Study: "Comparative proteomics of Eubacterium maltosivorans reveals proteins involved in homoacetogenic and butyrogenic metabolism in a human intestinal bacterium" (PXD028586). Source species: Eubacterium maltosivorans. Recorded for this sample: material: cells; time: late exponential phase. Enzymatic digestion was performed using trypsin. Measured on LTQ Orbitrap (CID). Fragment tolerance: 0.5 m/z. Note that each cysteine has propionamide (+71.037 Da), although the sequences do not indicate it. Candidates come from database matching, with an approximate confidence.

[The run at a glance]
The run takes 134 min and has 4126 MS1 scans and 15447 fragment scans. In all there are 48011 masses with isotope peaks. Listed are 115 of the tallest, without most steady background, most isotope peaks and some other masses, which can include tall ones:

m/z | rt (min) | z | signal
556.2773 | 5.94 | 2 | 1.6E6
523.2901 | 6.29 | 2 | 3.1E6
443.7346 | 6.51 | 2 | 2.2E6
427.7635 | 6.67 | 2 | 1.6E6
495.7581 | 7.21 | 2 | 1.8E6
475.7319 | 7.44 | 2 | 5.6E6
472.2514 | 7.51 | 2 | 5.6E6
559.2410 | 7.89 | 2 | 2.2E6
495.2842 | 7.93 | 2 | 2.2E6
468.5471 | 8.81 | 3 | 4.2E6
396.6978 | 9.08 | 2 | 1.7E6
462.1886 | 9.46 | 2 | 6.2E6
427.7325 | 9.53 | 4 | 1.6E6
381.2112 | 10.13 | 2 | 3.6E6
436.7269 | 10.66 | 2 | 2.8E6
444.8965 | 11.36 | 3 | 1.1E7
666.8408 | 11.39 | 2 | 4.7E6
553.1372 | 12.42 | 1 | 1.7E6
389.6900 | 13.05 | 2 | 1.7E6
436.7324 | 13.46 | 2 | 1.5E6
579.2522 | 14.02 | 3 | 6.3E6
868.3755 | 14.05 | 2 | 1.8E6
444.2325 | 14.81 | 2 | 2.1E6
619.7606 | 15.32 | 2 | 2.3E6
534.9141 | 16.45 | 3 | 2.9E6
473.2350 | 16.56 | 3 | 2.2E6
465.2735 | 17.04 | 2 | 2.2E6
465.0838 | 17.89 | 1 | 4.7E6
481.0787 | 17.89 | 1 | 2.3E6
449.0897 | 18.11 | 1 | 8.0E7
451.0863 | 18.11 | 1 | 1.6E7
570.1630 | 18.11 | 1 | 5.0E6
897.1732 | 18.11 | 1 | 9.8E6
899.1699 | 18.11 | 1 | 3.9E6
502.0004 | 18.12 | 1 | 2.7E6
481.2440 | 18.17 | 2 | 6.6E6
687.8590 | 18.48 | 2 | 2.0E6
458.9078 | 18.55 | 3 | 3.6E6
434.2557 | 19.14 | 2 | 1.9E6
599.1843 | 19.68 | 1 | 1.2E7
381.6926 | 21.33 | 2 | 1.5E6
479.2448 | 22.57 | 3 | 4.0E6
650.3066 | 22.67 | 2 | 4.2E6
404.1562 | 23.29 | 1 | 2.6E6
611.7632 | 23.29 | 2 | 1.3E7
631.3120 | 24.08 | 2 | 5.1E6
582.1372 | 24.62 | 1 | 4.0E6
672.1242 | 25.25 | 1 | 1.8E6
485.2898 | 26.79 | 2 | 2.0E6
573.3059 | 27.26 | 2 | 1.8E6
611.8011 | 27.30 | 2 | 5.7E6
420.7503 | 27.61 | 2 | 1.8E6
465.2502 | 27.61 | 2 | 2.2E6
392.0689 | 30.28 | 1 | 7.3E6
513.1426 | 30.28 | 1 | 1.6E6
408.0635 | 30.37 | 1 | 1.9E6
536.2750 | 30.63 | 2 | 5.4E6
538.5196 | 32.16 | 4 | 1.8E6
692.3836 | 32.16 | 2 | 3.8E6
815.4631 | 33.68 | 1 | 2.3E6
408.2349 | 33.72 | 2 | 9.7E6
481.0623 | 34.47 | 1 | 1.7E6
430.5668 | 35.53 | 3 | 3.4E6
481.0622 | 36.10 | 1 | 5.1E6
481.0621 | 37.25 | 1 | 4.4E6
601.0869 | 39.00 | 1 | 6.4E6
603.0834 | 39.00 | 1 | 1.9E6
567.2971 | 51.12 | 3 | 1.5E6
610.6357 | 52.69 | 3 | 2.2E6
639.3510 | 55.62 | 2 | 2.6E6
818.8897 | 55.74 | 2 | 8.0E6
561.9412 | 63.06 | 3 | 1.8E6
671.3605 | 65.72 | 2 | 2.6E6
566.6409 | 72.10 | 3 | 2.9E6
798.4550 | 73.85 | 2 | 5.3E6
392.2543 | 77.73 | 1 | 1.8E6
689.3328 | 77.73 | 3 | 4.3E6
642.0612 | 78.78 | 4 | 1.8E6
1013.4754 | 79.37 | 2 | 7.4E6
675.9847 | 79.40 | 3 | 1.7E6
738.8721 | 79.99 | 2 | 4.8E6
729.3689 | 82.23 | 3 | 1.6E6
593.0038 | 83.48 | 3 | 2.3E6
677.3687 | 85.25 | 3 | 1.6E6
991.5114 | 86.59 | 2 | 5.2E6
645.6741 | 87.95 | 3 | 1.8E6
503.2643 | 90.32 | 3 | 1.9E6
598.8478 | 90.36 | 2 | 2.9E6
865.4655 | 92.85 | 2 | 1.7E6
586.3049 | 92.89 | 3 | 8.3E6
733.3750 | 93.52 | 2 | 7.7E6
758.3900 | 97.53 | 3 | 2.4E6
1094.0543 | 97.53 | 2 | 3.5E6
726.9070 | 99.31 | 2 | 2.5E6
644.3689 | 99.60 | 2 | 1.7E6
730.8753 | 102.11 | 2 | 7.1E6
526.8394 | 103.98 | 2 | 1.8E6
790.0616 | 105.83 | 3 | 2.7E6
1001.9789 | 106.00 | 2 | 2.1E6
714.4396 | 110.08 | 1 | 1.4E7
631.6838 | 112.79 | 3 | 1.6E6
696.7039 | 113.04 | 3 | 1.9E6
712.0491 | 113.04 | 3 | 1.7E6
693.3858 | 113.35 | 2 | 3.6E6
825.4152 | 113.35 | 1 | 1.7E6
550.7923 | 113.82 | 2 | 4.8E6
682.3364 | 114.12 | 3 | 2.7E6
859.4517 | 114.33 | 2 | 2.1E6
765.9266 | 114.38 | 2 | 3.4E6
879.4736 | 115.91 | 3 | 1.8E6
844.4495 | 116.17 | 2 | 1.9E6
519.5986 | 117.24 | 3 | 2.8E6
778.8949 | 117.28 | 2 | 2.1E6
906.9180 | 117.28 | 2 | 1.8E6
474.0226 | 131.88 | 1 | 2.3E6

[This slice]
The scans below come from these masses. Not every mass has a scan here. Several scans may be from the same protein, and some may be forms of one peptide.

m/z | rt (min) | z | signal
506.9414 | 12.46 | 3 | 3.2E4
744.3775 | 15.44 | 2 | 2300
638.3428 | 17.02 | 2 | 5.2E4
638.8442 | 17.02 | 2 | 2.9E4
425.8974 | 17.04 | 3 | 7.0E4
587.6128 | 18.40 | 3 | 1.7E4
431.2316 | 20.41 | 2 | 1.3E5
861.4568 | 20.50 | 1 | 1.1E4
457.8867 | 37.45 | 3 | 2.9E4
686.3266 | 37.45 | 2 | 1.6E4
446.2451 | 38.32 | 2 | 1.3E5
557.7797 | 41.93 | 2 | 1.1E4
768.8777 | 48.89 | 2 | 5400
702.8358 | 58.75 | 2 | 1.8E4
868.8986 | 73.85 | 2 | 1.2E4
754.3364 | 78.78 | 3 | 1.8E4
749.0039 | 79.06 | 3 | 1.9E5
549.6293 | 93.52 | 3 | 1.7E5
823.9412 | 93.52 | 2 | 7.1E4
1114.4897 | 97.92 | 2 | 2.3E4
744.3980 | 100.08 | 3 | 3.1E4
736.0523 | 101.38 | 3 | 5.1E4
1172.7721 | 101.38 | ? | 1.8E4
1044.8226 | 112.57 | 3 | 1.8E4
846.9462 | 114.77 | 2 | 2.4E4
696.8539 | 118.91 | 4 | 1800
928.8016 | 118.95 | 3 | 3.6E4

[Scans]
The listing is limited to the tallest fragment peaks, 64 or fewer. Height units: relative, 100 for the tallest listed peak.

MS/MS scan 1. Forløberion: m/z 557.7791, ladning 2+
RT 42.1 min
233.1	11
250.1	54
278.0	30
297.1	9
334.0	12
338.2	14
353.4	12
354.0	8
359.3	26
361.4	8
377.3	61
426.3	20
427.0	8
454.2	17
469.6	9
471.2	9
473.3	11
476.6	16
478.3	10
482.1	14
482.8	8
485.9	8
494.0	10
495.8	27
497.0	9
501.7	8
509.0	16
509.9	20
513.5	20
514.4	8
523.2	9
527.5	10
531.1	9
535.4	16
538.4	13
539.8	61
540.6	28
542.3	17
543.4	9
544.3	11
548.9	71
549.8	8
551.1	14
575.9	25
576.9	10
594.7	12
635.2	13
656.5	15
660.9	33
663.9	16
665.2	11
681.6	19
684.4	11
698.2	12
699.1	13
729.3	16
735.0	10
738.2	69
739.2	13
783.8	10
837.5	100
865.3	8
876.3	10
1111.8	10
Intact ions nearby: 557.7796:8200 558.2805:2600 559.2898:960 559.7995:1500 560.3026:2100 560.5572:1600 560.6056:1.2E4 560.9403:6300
Peak annotations: 338.2: y2, 738.2: y6, 837.5: y7, 278.0: b2, 377.3: b3, 535.4: b5, 359.3: b3-H2O, 250.1: a2, 548.9: p-H2O²⁺, 739.2: y6 iso1
Best hit: NYVGTEIYR, probability 0.98
Protein: V-ATPase E-subunit VatE (CPZ25_004445, A0A4P9CD55)

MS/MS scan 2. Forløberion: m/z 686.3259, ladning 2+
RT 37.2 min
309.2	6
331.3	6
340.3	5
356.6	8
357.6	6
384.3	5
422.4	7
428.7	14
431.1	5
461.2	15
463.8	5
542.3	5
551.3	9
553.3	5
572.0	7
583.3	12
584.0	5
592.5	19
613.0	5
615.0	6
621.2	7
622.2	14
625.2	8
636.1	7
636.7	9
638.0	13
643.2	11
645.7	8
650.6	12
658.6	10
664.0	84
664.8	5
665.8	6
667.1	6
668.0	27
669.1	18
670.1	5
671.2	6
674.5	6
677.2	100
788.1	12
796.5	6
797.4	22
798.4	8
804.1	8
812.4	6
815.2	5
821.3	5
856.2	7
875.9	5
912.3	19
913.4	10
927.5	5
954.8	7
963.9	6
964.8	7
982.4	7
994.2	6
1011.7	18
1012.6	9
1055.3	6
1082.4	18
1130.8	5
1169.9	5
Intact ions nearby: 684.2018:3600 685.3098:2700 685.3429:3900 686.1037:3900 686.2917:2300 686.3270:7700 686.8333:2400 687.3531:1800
Peak annotations: 422.4: y3, 551.3: y4, 797.4: y6, 912.3: y7, 1011.7: y8, 1082.4: y9, 592.5: y10²⁺, 821.3: b8, 583.3: y10-H2O²⁺, 677.2: p-H2O²⁺, 798.4: y6 iso1, 913.4: y7 iso1, 1012.6: y8 iso1
Best hit: TSTAVDMDEFKK, probability 0.99
Protein: Proline--tRNA ligase (proS, A0A4P9CCC4)

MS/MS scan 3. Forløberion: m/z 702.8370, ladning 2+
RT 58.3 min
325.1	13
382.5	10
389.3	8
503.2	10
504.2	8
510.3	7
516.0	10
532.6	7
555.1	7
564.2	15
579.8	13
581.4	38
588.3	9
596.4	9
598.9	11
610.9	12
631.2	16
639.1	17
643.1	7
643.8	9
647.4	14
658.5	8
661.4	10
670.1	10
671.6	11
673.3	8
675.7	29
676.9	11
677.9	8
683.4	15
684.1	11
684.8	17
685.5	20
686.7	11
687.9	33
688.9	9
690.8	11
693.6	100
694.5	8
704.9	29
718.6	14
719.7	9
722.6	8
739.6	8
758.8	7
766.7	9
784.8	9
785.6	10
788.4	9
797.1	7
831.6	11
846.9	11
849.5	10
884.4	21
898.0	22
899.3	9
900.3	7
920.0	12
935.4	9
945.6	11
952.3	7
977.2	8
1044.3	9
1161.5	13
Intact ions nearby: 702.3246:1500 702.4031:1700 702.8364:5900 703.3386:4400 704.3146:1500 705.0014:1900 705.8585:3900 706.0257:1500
Peak annotations: 503.2: y4, 788.4: y7, 935.4: y8, 1161.5: y10, 581.4: y10²⁺, 884.4: b8-H2O, 693.6: p-H2O²⁺
Best hit: ENPEFADVVEQK, probability 0.99
Protein: Protein RecA (recA, A0A4P9C4Q8)

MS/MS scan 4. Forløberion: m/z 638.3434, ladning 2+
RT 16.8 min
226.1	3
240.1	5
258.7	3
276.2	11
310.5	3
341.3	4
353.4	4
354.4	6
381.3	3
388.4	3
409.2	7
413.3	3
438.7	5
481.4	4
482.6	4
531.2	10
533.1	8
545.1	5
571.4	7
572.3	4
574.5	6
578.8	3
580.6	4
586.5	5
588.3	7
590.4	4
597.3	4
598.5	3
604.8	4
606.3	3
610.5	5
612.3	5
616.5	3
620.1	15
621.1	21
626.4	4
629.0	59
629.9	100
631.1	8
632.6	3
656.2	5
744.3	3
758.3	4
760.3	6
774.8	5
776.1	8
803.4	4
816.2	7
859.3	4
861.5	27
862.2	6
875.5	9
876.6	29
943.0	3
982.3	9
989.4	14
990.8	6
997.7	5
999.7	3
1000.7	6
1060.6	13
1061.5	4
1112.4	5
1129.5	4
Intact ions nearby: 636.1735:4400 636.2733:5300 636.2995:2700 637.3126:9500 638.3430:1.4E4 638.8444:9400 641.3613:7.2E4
Peak annotations: 276.2: y2, 631.1: y5, 760.3: y6, 861.5: y7, 989.4: y8, 1060.6: y9, 531.2: y9²⁺, 758.3: b7, 1000.7: b9, 1129.5: b10, 982.3: b9-H2O, 1112.4: b10-NH3, 629.0: p-H2O²⁺, 1061.5: y9 iso1
Best hit: NTAKTELLEEK, probability 0.99
Protein: V-ATPase E-subunit VatE (CPZ25_004445, A0A4P9CD55)

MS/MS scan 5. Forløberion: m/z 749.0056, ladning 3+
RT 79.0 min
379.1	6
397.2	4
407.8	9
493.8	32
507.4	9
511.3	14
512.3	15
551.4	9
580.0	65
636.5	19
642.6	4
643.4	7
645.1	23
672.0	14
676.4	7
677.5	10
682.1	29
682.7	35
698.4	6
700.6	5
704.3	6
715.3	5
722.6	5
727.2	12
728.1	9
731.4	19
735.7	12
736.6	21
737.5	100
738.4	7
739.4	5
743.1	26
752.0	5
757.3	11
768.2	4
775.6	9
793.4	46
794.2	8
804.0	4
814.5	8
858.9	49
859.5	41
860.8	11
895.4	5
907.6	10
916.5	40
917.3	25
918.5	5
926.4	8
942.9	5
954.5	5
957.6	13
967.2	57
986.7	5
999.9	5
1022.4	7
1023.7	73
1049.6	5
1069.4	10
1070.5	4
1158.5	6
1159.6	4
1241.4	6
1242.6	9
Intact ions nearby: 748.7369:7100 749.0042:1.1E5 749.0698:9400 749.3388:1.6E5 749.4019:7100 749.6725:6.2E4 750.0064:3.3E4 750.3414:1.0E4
Peak annotations: 507.4: y4, 677.5: y6, 814.5: y7, 407.8: y7²⁺, 493.8: y9²⁺, 551.4: y10²⁺, 1158.5: y11, 580.0: y11²⁺, 636.5: y12²⁺, 672.0: y13²⁺, 735.7: y14²⁺, 793.4: y15²⁺, 858.9: y16²⁺, 916.5: y17²⁺, 967.2: y18²⁺, 645.1: y18³⁺, 1023.7: y19²⁺, 682.7: y19³⁺, 907.6: y17-H2O²⁺, 397.2: b4-NH3, 511.3: b5-H2O, 512.3: b5-NH3, 757.3: b7-H2O, 1069.4: b10-H2O, 743.1: p-H2O³⁺, 1159.6: y11 iso1
Best hit: QALTDMDQAIGDGDHGINMSR, probability 0.99
Protein: phosphoenolpyruvate--glycerone phosphotransferase (dhaL, A0A4P9C736)

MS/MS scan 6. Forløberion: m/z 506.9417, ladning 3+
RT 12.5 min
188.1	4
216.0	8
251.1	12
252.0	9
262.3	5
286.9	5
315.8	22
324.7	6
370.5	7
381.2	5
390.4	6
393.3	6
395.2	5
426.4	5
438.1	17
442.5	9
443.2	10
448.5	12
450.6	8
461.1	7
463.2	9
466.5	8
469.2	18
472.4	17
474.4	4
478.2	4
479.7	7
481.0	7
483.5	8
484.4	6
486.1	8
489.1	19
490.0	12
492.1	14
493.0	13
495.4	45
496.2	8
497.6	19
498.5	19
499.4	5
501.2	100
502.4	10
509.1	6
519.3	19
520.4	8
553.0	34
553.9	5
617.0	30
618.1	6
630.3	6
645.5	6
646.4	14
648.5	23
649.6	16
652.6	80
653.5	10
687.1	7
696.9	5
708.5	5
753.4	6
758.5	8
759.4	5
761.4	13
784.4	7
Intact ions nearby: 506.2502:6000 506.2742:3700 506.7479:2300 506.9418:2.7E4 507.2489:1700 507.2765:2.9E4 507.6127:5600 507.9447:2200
Against scan 4, the neutral mass is about 243.13 Da heavier. The peaks in common include scan 4's b7. Shifted by that mass, divided by the ion's charge: that scan's y2 to 519.3 (y4 here), y9²⁺ to 652.6 (y11²⁺ here).
Peak annotations: 262.3: y2, 519.3: y4, 648.5: y5, 761.4: y6, 438.1: y7²⁺, 502.4: y8²⁺, 553.0: y9²⁺, 617.0: y10²⁺, 652.6: y11²⁺, 469.2: y12³⁺, 216.0: b2, 645.5: b6, 758.5: b7, 630.3: y5-H2O, 188.1: a2, 520.4: y4 iso1
Best hit: NTAKTELLEEKSR, probability 0.99
Protein: V-ATPase E-subunit VatE (CPZ25_004445, A0A4P9CD55)

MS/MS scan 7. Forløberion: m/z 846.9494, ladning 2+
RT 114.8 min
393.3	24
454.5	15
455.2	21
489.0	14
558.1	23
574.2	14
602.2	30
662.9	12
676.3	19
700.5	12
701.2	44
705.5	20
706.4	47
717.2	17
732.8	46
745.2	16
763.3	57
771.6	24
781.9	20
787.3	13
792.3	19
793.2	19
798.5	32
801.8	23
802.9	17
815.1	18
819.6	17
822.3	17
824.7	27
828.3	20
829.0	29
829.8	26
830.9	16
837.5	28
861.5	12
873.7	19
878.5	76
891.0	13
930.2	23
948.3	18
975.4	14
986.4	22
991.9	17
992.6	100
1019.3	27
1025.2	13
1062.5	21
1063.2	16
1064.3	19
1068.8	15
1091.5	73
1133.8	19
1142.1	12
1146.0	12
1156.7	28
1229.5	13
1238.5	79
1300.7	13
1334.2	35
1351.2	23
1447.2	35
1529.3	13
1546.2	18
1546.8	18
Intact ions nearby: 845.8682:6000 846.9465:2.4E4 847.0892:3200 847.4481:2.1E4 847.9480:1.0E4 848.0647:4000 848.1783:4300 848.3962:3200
Peak annotations: 393.3: y3, 763.3: y7, 878.5: y8, 992.6: y9, 1091.5: y10, 1238.5: y11, 676.3: y12²⁺, 732.8: y13²⁺, 455.2: b4, 602.2: b5, 701.2: b6, 930.2: b8, 1229.5: b11, 1300.7: b12, 1546.8: b14, 745.2: y7-H2O, 975.4: y9-NH3, 574.2: a5
Best hit: DIIIFVNDPDSAFVK, probability 0.99
Protein: V-ATPase E-subunit VatE (CPZ25_004445, A0A4P9CD55)

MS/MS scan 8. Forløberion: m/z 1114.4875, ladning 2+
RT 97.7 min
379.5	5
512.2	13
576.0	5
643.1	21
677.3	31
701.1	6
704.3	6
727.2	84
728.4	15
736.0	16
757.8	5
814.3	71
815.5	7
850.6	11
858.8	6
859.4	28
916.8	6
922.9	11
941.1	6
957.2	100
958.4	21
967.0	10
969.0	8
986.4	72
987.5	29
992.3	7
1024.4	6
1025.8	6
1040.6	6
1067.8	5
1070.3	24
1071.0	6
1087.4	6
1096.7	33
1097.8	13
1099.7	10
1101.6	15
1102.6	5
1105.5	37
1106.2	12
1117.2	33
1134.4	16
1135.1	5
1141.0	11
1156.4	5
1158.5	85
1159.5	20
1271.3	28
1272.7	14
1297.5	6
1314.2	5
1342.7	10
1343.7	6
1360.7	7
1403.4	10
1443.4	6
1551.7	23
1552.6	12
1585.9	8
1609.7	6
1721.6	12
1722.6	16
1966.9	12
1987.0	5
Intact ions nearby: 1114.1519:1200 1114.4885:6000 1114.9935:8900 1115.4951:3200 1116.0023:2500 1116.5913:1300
Relative to scan 5, this peptide measures about 17.03 Da lighter. Shared peaks include scan 5's y6, y7, y11, y14²⁺, y16²⁺ and y18²⁺.
Peak annotations: 677.3: y6, 814.3: y7, 986.4: y9, 1101.6: y10, 1158.5: y11, 1271.3: y12, 1342.7: y13, 736.0: y14²⁺, 1585.9: y15, 858.8: y16²⁺, 967.0: y18²⁺, 512.2: b5, 643.1: b6, 957.2: b9, 1070.3: b10, 1551.7: b15, 1721.6: b17, 1966.9: b19, 1105.5: p-H2O²⁺, 1106.2: p-NH3²⁺, 815.5: y7 iso1, 958.4: b9 iso1, 987.5: y9 iso1, 1102.6: y10 iso1, 1159.5: y11 iso1, 1343.7: y13 iso1, 1552.6: b15 iso1, 1722.6: b17 iso1
Best hit: (pyro)-QALTDMDQAIGDGDHGINMSR, probability 0.99
Protein: phosphoenolpyruvate--glycerone phosphotransferase (dhaL, A0A4P9C736)

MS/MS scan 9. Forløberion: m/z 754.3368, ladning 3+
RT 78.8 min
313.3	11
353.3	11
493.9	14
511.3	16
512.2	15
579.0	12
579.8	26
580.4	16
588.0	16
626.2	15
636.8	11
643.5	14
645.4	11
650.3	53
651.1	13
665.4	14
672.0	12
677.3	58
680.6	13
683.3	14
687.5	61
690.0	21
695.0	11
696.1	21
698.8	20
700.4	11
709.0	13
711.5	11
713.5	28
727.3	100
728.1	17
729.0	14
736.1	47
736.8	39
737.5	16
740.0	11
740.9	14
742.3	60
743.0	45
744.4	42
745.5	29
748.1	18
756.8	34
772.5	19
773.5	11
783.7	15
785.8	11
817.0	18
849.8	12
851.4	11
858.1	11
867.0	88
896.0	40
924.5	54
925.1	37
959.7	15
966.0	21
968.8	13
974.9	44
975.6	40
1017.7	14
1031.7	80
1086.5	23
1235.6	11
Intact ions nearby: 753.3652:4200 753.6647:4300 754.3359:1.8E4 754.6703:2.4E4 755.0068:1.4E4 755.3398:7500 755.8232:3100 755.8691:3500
Compared with scan 5, the neutral mass is about 15.99 Da heavier. Shared peaks include scan 5's y6, y9²⁺, y11²⁺, y12²⁺, y13²⁺ and y14²⁺. Moved by the same mass, divided by the ion's charge: that scan's y16²⁺ to 867.0, y17²⁺ to 924.5, y18²⁺ to 974.9, y18³⁺ to 650.3, y19²⁺ to 1031.7.
Peak annotations: 677.3: y6, 493.9: y9²⁺, 579.8: y11²⁺, 636.8: y12²⁺, 672.0: y13²⁺, 736.1: y14²⁺, 867.0: y16²⁺, 924.5: y17²⁺, 974.9: y18²⁺, 650.3: y18³⁺, 1031.7: y19²⁺, 313.3: b3, 511.3: b5-H2O
Best hit: QALTDM(ox)DQAIGDGDHGINMSR, probability 0.99
Protein: phosphoenolpyruvate--glycerone phosphotransferase (dhaL, A0A4P9C736)

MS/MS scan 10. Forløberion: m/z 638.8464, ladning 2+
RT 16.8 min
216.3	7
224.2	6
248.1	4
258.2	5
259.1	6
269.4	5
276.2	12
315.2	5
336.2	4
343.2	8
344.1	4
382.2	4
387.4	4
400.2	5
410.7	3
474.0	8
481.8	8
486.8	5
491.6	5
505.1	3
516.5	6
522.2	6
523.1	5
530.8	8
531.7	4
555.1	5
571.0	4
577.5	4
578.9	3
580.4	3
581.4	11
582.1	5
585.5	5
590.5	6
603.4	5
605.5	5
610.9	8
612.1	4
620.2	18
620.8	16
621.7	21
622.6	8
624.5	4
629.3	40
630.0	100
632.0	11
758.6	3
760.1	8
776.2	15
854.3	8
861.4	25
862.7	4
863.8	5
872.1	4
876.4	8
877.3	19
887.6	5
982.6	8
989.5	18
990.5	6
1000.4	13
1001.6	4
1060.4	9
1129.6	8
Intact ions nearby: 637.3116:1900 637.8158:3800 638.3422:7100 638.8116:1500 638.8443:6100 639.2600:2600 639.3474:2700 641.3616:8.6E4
Peak annotations: 276.2: y2, 861.4: y7, 989.5: y8, 1060.4: y9, 581.4: y10²⁺, 1000.4: b9, 1129.6: b10, 854.3: b8-NH3, 982.6: b9-H2O, 629.3: p-H2O²⁺, 990.5: y8 iso1, 1001.6: b9 iso1
Best hit: NTAKTELLEEK as its M+1 isotope, probability 0.99
Protein: V-ATPase E-subunit VatE (CPZ25_004445, A0A4P9CD55)

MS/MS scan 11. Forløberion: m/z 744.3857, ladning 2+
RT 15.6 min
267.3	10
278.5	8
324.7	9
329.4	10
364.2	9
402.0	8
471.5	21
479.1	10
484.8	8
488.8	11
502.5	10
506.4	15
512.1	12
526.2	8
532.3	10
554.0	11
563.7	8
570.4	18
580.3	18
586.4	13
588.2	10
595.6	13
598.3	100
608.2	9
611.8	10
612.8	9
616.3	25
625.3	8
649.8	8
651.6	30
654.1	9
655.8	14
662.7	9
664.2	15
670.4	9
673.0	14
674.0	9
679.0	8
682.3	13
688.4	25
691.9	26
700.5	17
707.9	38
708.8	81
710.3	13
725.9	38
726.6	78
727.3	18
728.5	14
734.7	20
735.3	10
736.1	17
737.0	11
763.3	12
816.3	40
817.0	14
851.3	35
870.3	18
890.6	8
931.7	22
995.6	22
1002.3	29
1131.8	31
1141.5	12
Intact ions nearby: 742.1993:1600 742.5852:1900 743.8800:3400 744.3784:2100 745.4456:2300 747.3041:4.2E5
Peak annotations: 688.4: y7, 816.3: y8, 1002.3: y10, 1131.8: y11, 651.6: y13²⁺, 870.3: b9, 1141.5: b12, 654.1: b7-NH3, 734.7: p-H2O²⁺
Best hit: NAGLEADKAAAEQAK as its M+1 isotope, probability 0.99
Protein: Uncharacterized protein (CPZ25_016645, A0A4P9CDV9)

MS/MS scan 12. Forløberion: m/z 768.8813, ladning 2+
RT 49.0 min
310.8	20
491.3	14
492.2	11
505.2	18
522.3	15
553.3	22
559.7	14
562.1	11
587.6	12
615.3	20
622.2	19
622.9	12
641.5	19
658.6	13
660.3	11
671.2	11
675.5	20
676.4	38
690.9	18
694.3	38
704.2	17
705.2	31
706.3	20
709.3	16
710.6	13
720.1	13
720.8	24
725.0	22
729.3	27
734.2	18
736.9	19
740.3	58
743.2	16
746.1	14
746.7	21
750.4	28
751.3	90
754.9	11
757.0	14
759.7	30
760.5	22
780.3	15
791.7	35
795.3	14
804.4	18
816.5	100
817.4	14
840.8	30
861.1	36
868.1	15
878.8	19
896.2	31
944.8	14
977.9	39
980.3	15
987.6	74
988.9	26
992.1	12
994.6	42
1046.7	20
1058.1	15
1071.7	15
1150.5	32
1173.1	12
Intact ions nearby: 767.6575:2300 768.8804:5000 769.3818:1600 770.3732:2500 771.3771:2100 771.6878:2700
Peak annotations: 491.3: y5, 816.5: y8, 987.6: y10, 1150.5: y11, 641.5: y12²⁺, 690.9: y13²⁺, 1046.7: b10, 522.3: a5, 817.4: y8 iso1
Best hit: VGVMYGNPEVTTGGR, probability 0.90
Protein: Protein RecA (recA, A0A4P9C4Q8)

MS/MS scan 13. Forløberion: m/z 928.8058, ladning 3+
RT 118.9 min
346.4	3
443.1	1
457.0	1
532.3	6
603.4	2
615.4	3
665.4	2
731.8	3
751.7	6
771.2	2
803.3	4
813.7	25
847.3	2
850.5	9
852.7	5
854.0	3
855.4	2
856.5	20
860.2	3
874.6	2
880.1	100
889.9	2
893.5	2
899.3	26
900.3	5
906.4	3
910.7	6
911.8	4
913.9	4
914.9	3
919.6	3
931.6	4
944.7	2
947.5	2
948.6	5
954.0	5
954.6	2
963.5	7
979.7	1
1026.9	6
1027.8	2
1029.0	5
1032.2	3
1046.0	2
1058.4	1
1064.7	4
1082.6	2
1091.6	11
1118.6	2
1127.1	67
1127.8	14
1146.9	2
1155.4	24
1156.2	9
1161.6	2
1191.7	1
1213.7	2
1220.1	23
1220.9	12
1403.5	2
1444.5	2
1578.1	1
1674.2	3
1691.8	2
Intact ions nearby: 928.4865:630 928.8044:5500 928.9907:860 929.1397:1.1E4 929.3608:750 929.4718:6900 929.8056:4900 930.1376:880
Peak annotations: 346.4: y4, 532.3: y6, 931.6: y10, 1026.9: b20²⁺, 1091.6: b21²⁺, 1127.1: b22²⁺, 1155.4: b23²⁺, 1220.1: b24²⁺, 813.7: b24³⁺, 880.1: b26³⁺, 899.3: b27³⁺, 947.5: b10-NH3, 954.0: b19-H2O²⁺, 1082.6: b21-H2O²⁺, 850.5: b25-H2O³⁺
Best hit: SIGHQDPGATSITYLIQAAKEAGEQAGA, probability 0.90
Protein: phosphoenolpyruvate--glycerone phosphotransferase (dhaL, A0A4P9C736)

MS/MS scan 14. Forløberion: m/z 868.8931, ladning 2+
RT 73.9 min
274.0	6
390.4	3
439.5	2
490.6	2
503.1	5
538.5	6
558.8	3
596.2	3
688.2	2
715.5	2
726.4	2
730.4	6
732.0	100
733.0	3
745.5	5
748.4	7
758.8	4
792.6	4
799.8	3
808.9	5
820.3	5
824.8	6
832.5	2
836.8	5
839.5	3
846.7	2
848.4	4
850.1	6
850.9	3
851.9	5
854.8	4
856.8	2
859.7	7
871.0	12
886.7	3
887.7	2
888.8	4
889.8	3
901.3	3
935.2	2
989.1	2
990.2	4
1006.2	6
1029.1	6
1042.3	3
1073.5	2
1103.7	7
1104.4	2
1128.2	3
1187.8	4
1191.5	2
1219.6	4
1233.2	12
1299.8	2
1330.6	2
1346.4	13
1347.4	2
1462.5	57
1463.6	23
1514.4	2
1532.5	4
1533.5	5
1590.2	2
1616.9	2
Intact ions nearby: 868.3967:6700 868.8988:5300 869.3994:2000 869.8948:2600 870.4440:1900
Peak annotations: 503.1: y5, 1462.5: y13, 732.0: y13²⁺, 274.0: b2, 1233.2: b10, 1346.4: b11, 1532.5: b13, 1514.4: b13-H2O, 1463.6: y13 iso1
Best hit: CVPFDDEQEVIGEGK as its M+1 isotope, probability 0.50; or CVPFDDEQ(deam)EVIGEGK, probability 0.45
Protein: Proline--tRNA ligase (proS, A0A4P9CCC4)

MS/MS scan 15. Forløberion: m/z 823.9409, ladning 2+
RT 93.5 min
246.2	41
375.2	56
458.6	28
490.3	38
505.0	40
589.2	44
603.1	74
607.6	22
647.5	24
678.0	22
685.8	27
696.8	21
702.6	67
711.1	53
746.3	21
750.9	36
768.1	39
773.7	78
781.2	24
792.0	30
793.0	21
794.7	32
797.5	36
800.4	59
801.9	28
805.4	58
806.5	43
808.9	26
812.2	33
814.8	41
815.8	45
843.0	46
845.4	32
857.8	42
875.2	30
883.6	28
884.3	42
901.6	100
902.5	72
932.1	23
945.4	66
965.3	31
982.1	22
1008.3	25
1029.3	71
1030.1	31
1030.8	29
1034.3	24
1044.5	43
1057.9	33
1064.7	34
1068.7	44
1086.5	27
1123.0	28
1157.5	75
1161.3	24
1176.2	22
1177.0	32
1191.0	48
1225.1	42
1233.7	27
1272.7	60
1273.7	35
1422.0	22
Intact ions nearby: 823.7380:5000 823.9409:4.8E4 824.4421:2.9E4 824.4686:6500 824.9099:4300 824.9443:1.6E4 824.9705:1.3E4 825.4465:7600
Peak annotations: 246.2: y2, 375.2: y3, 490.3: y4, 603.1: y5, 702.6: y6, 773.7: y7, 901.6: y8, 1177.0: y10, 589.2: y10²⁺, 711.1: y12²⁺, 746.3: b6, 945.4: b8, 1044.5: b9, 1272.7: b11, 883.6: y8-H2O, 814.8: p-H2O²⁺, 815.8: p-NH3²⁺, 902.5: y8 iso1, 1273.7: b11 iso1
Best hit: ILEDFKQAVLDEAR, probability 0.99
Protein: V-ATPase E-subunit VatE (CPZ25_004445, A0A4P9CD55)

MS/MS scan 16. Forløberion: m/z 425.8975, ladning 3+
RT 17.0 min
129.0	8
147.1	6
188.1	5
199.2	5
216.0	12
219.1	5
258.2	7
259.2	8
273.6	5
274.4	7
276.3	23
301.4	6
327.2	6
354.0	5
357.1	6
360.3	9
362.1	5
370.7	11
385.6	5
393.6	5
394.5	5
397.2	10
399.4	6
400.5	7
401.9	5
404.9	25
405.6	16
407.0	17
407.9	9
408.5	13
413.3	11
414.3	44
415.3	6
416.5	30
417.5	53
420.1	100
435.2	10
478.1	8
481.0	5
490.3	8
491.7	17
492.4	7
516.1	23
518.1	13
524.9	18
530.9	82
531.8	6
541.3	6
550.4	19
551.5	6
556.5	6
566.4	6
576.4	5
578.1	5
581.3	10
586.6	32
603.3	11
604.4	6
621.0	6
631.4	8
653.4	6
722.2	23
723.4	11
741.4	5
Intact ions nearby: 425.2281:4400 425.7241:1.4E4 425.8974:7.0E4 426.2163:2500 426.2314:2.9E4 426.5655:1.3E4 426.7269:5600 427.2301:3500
Compared with scan 6, the neutral mass is about 243.13 Da lighter. Recurring here: scan 6's b2. Shifted by that mass, divided by the ion's charge: that scan's y4 to 276.3 (y2 here), y5 to 404.9 (y3 here), y6 to 518.1 (y4 here), y11²⁺ to 530.9 (y9²⁺ here).
Peak annotations: 147.1: y1, 276.3: y2, 404.9: y3, 518.1: y4, 530.9: y9²⁺, 581.3: y10²⁺, 216.0: b2, 516.1: b5, 397.2: b4-H2O, 370.7: b7-H2O²⁺, 491.7: b9-H2O²⁺, 420.1: p-H2O³⁺
Best hit: NTAKTELLEEK, probability 0.99
Protein: V-ATPase E-subunit VatE (CPZ25_004445, A0A4P9CD55)

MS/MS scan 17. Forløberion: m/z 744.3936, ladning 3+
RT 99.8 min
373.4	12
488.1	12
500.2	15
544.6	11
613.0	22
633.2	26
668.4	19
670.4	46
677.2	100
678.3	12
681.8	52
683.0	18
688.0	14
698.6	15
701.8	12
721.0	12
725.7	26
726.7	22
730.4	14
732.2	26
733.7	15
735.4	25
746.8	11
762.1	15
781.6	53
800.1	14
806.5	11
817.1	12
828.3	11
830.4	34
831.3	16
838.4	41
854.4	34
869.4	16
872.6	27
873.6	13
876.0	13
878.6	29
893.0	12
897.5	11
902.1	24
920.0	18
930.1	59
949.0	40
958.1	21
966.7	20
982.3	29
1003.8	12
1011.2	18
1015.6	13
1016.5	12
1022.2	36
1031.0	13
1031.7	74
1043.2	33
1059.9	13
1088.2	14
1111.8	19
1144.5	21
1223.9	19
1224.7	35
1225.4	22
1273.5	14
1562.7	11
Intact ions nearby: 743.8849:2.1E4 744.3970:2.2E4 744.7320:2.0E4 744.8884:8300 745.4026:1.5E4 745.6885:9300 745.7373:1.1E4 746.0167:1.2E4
Peak annotations: 373.4: y3, 488.1: y4, 830.4: y7, 544.6: y9²⁺, 781.6: y13²⁺, 838.4: y14²⁺, 902.1: y15²⁺, 966.7: y16²⁺, 1031.0: y17²⁺, 688.0: y17³⁺, 721.0: y18³⁺, 670.4: b6, 1015.6: b9, 1144.5: b10, 1273.5: b11, 701.8: b12²⁺, 872.6: b15²⁺, 930.1: b16²⁺, 1043.2: b18²⁺, 831.3: y7 iso1
Best hit: AVEEKLPTFEEKNIDDILK, probability 0.99
Protein: phosphoenolpyruvate--glycerone phosphotransferase (dhaL, A0A4P9C736)

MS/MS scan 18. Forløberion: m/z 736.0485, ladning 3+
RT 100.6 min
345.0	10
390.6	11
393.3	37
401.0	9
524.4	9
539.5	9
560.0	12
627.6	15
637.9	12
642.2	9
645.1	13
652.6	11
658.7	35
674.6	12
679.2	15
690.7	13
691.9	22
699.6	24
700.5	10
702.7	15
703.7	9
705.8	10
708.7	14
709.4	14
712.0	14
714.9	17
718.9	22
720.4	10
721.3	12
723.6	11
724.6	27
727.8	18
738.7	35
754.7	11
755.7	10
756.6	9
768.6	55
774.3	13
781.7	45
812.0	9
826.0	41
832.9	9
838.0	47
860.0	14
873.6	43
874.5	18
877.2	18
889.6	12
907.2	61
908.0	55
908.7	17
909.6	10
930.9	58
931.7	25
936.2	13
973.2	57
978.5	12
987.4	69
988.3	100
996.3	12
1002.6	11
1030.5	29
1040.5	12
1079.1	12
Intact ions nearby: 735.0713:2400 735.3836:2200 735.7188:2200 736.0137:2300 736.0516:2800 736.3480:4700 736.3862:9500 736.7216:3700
Peak annotations: 781.7: y15²⁺, 838.0: y16²⁺, 873.6: y17²⁺, 930.9: y18²⁺, 987.4: y19²⁺, 658.7: y19³⁺, 1040.5: b10, 1030.5: b20²⁺, 702.7: b13²⁺ or y20³⁺
Best hit: TMLDAIVPAKEAYDKAVGEGK, probability 0.98
Protein: phosphoenolpyruvate--glycerone phosphotransferase (dhaL, A0A4P9C736)

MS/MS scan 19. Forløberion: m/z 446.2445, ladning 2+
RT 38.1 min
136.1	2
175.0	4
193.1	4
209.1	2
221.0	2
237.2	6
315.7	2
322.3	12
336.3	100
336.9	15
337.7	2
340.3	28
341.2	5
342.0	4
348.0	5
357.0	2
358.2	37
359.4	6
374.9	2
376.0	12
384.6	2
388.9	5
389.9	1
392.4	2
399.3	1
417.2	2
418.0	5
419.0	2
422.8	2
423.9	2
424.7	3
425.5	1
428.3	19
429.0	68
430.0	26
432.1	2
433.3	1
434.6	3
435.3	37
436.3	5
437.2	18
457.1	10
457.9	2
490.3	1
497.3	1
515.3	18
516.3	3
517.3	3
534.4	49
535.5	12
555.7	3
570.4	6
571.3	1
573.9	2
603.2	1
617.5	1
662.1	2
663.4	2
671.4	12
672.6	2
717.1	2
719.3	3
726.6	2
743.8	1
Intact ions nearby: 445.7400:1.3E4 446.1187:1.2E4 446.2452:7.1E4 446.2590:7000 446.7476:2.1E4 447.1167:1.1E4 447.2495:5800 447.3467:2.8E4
Peak annotations: 175.0: y1, 322.3: y2, 435.3: y3, 534.4: y4, 671.4: y5, 336.3: y5²⁺, 221.0: b2, 358.2: b3, 570.4: b5, 517.3: y4-NH3, 340.3: b3-H2O, 193.1: a2, 437.2: p-H2O²⁺, 436.3: y3 iso1, 535.5: y4 iso1, 571.3: b5 iso1, 672.6: y5 iso1
Best hit: GYHVIFR, probability 0.99
Protein: V-ATPase E-subunit VatE (CPZ25_004445, A0A4P9CD55)

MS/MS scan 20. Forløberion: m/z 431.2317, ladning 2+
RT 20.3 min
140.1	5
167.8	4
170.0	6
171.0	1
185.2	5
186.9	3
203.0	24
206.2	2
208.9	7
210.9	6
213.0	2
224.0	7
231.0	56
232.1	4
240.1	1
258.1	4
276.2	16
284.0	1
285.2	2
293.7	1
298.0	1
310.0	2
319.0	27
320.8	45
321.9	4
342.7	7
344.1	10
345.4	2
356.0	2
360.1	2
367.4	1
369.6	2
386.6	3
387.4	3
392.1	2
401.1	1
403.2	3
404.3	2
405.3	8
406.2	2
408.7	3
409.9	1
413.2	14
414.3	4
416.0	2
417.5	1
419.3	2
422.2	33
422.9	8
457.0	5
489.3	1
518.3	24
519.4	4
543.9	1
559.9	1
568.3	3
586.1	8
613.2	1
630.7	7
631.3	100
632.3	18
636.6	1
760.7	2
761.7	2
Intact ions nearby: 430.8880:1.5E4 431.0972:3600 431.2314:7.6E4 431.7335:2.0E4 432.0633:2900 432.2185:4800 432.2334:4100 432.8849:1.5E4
Relative to scan 16, this peptide measures about 414.22 Da lighter. Recurring here: that scan's y2, y3 and y4.
Peak annotations: 276.2: y2, 405.3: y3, 518.3: y4, 631.3: y5, 231.0: b2, 344.1: b3, 457.0: b4, 586.1: b5, 258.1: y2-H2O, 568.3: b5-H2O, 203.0: a2, 422.2: p-H2O²⁺, 406.2: y3 iso1, 519.4: y4 iso1, 632.3: y5 iso1
Best hit: TELLEEK, probability 0.99
Protein: V-ATPase E-subunit VatE (CPZ25_004445, A0A4P9CD55)

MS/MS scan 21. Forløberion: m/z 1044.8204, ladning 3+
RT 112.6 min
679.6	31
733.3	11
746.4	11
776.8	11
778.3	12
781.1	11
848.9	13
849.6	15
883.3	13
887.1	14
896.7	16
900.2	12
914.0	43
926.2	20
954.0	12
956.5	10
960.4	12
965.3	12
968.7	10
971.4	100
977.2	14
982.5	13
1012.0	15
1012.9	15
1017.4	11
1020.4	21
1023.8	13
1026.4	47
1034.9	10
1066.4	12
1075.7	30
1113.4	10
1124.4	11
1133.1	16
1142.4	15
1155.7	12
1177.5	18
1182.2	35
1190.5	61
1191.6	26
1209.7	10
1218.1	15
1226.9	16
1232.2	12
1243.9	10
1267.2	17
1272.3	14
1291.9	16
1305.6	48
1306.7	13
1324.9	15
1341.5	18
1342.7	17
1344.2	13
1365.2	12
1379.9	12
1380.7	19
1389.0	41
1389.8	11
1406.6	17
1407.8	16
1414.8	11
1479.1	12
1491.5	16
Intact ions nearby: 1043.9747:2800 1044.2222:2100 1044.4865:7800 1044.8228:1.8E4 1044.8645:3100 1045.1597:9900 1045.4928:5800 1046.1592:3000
Peak annotations: 679.6: y5, 778.3: y6, 849.6: y7, 1190.5: y10, 1305.6: y11, 1406.6: y12, 1075.7: y19²⁺, 1182.2: y21²⁺, 1267.2: y23²⁺, 1324.9: y24²⁺, 1389.0: y25²⁺, 883.3: b9, 982.5: b10, 746.4: b15²⁺, 914.0: b18²⁺, 971.4: b19²⁺, 1177.5: b23²⁺, 1365.2: b26²⁺, 1414.8: b27²⁺, 1479.1: b28²⁺, 1191.6: y10 iso1, 1306.7: y11 iso1, 1407.8: y12 iso1
Best hit: LAGIEDAVNVGDHEASFTDPDEAVEFVER as its M+1 isotope, probability 0.99
Protein: Fructose-bisphosphate aldolase (fba, A0A4P9C6T4)

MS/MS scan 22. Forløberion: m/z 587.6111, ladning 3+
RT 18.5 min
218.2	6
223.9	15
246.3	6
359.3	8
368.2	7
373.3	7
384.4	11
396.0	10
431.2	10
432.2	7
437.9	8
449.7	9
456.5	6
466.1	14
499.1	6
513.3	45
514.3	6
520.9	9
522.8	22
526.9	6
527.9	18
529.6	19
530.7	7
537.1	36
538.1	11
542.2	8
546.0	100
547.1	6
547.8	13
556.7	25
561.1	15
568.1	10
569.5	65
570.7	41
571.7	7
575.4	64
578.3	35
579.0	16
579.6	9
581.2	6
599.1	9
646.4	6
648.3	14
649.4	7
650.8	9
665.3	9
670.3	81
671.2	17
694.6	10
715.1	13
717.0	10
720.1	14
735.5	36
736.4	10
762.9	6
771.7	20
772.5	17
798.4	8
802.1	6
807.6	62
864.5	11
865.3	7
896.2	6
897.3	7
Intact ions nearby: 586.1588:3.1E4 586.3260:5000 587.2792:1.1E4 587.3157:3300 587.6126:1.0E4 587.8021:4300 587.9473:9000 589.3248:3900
Peak annotations: 218.2: y2, 648.3: y6, 735.5: y7, 368.2: y7²⁺, 864.5: y8, 546.0: y10²⁺, 694.6: y13²⁺, 373.3: b3, 599.1: b5, 670.3: b6, 384.4: b7²⁺, 896.2: b8, 513.3: b9²⁺, 556.7: b10²⁺, 715.1: b13²⁺, 771.7: b14²⁺, 807.6: b15²⁺, 547.8: b10-H2O²⁺, 762.9: b14-H2O²⁺, 798.4: b15-H2O²⁺, 649.4: y6 iso1, 671.2: b6 iso1, 736.4: y7 iso1, 865.3: y8 iso1
Best hit: KDEPEAPEESSETLAK as its M+1 isotope, probability 0.99
Protein: Protein RecA (recA, A0A4P9C4Q8)

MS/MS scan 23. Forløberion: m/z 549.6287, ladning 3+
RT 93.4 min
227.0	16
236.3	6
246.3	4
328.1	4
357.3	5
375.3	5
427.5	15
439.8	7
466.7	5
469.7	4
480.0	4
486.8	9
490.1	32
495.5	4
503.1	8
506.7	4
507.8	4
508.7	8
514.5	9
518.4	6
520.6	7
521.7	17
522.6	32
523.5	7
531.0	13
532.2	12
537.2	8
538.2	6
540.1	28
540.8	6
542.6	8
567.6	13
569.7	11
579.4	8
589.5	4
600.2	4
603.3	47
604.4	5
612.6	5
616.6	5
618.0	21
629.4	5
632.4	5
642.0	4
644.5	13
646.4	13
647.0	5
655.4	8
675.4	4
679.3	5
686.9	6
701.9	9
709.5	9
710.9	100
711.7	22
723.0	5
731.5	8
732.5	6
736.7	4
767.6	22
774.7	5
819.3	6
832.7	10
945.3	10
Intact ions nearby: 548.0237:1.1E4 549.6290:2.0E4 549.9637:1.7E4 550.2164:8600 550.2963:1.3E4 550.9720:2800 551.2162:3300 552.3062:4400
The same neutral mass as scan 15, at another charge and at about the same time. The peaks in common include scan 15's b8, y4, y5 and y12²⁺.
Peak annotations: 490.1: y4, 603.3: y5, 646.4: y11²⁺, 710.9: y12²⁺, 767.6: y13²⁺, 227.0: b2, 618.0: b5, 945.3: b8, 522.6: b9²⁺, 579.4: b10²⁺, 736.7: b13²⁺, 600.2: b5-H2O, 328.1: a3, 604.4: y5 iso1
Best hit: ILEDFKQAVLDEAR, probability 0.99
Protein: V-ATPase E-subunit VatE (CPZ25_004445, A0A4P9CD55)

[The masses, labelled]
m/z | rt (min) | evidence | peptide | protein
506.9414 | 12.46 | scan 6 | NTAKTELLEEKSR | V-ATPase E-subunit VatE (A0A4P9CD55)
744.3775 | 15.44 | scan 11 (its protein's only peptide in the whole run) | NAGLEADKAAAEQAK as its M+1 isotope | Uncharacterized protein (A0A4P9CDV9) (rests on one peptide)
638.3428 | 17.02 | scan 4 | NTAKTELLEEK | V-ATPase E-subunit VatE (A0A4P9CD55)
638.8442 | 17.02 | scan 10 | NTAKTELLEEK as its M+1 isotope | V-ATPase E-subunit VatE (A0A4P9CD55)
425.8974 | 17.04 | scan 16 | NTAKTELLEEK | V-ATPase E-subunit VatE (A0A4P9CD55)
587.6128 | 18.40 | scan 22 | KDEPEAPEESSETLAK as its M+1 isotope | recA
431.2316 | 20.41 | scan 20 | TELLEEK | V-ATPase E-subunit VatE (A0A4P9CD55)
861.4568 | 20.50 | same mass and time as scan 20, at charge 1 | TELLEEK | V-ATPase E-subunit VatE (A0A4P9CD55)
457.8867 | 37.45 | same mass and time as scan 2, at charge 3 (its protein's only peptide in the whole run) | TSTAVDMDEFKK | proS (rests on one peptide)
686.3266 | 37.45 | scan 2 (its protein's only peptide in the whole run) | TSTAVDMDEFKK | proS (rests on one peptide)
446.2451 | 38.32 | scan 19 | GYHVIFR | V-ATPase E-subunit VatE (A0A4P9CD55)
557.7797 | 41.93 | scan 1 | NYVGTEIYR | V-ATPase E-subunit VatE (A0A4P9CD55)
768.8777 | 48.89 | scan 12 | VGVMYGNPEVTTGGR | recA
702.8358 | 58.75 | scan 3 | ENPEFADVVEQK | recA
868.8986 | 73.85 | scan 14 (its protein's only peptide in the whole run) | CVPFDDEQEVIGEGK as its M+1 isotope (uncertain) | proS (rests on one peptide)
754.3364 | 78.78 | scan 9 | QALTDM(ox)DQAIGDGDHGINMSR | dhaL
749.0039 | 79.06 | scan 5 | QALTDMDQAIGDGDHGINMSR | dhaL
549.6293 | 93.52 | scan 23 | ILEDFKQAVLDEAR | V-ATPase E-subunit VatE (A0A4P9CD55)
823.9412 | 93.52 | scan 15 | ILEDFKQAVLDEAR | V-ATPase E-subunit VatE (A0A4P9CD55)
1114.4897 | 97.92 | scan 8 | (pyro)-QALTDMDQAIGDGDHGINMSR | dhaL
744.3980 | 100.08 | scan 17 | AVEEKLPTFEEKNIDDILK | dhaL
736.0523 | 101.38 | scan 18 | TMLDAIVPAKEAYDKAVGEGK | dhaL
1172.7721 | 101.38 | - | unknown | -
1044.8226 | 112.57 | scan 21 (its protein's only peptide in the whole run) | LAGIEDAVNVGDHEASFTDPDEAVEFVER as its M+1 isotope | fba (rests on one peptide)
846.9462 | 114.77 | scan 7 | DIIIFVNDPDSAFVK | V-ATPase E-subunit VatE (A0A4P9CD55)
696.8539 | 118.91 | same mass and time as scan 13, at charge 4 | SIGHQDPGATSITYLIQAAKEAGEQAGA | dhaL
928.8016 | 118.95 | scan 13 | SIGHQDPGATSITYLIQAAKEAGEQAGA | dhaL

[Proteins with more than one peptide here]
- Scans 1, 4, 6, 7, 10, 15, 16, 19, 20 and 23: 7 peptides of V-ATPase E-subunit VatE (CPZ25_004445, A0A4P9CD55). These scans cover residues 20-26, 37-72 and 91-105 of its 169 residues.
- Scans 2 and 14: 2 peptides of Proline--tRNA ligase (proS, A0A4P9CCC4). These scans cover residues 407-418 and 451-465 of its 483 residues.
- Scans 3, 12 and 22: 3 peptides of Protein RecA (recA, A0A4P9C4Q8). These scans cover residues 214-228, 326-337 and 345-360 of its 386 residues.
- Scans 5, 8, 9, 13, 17 and 18: 4 peptides of phosphoenolpyruvate--glycerone phosphotransferase (dhaL, A0A4P9C736). These scans cover residues 24-44, 48-66, 129-149 and 186-213 of its 213 residues.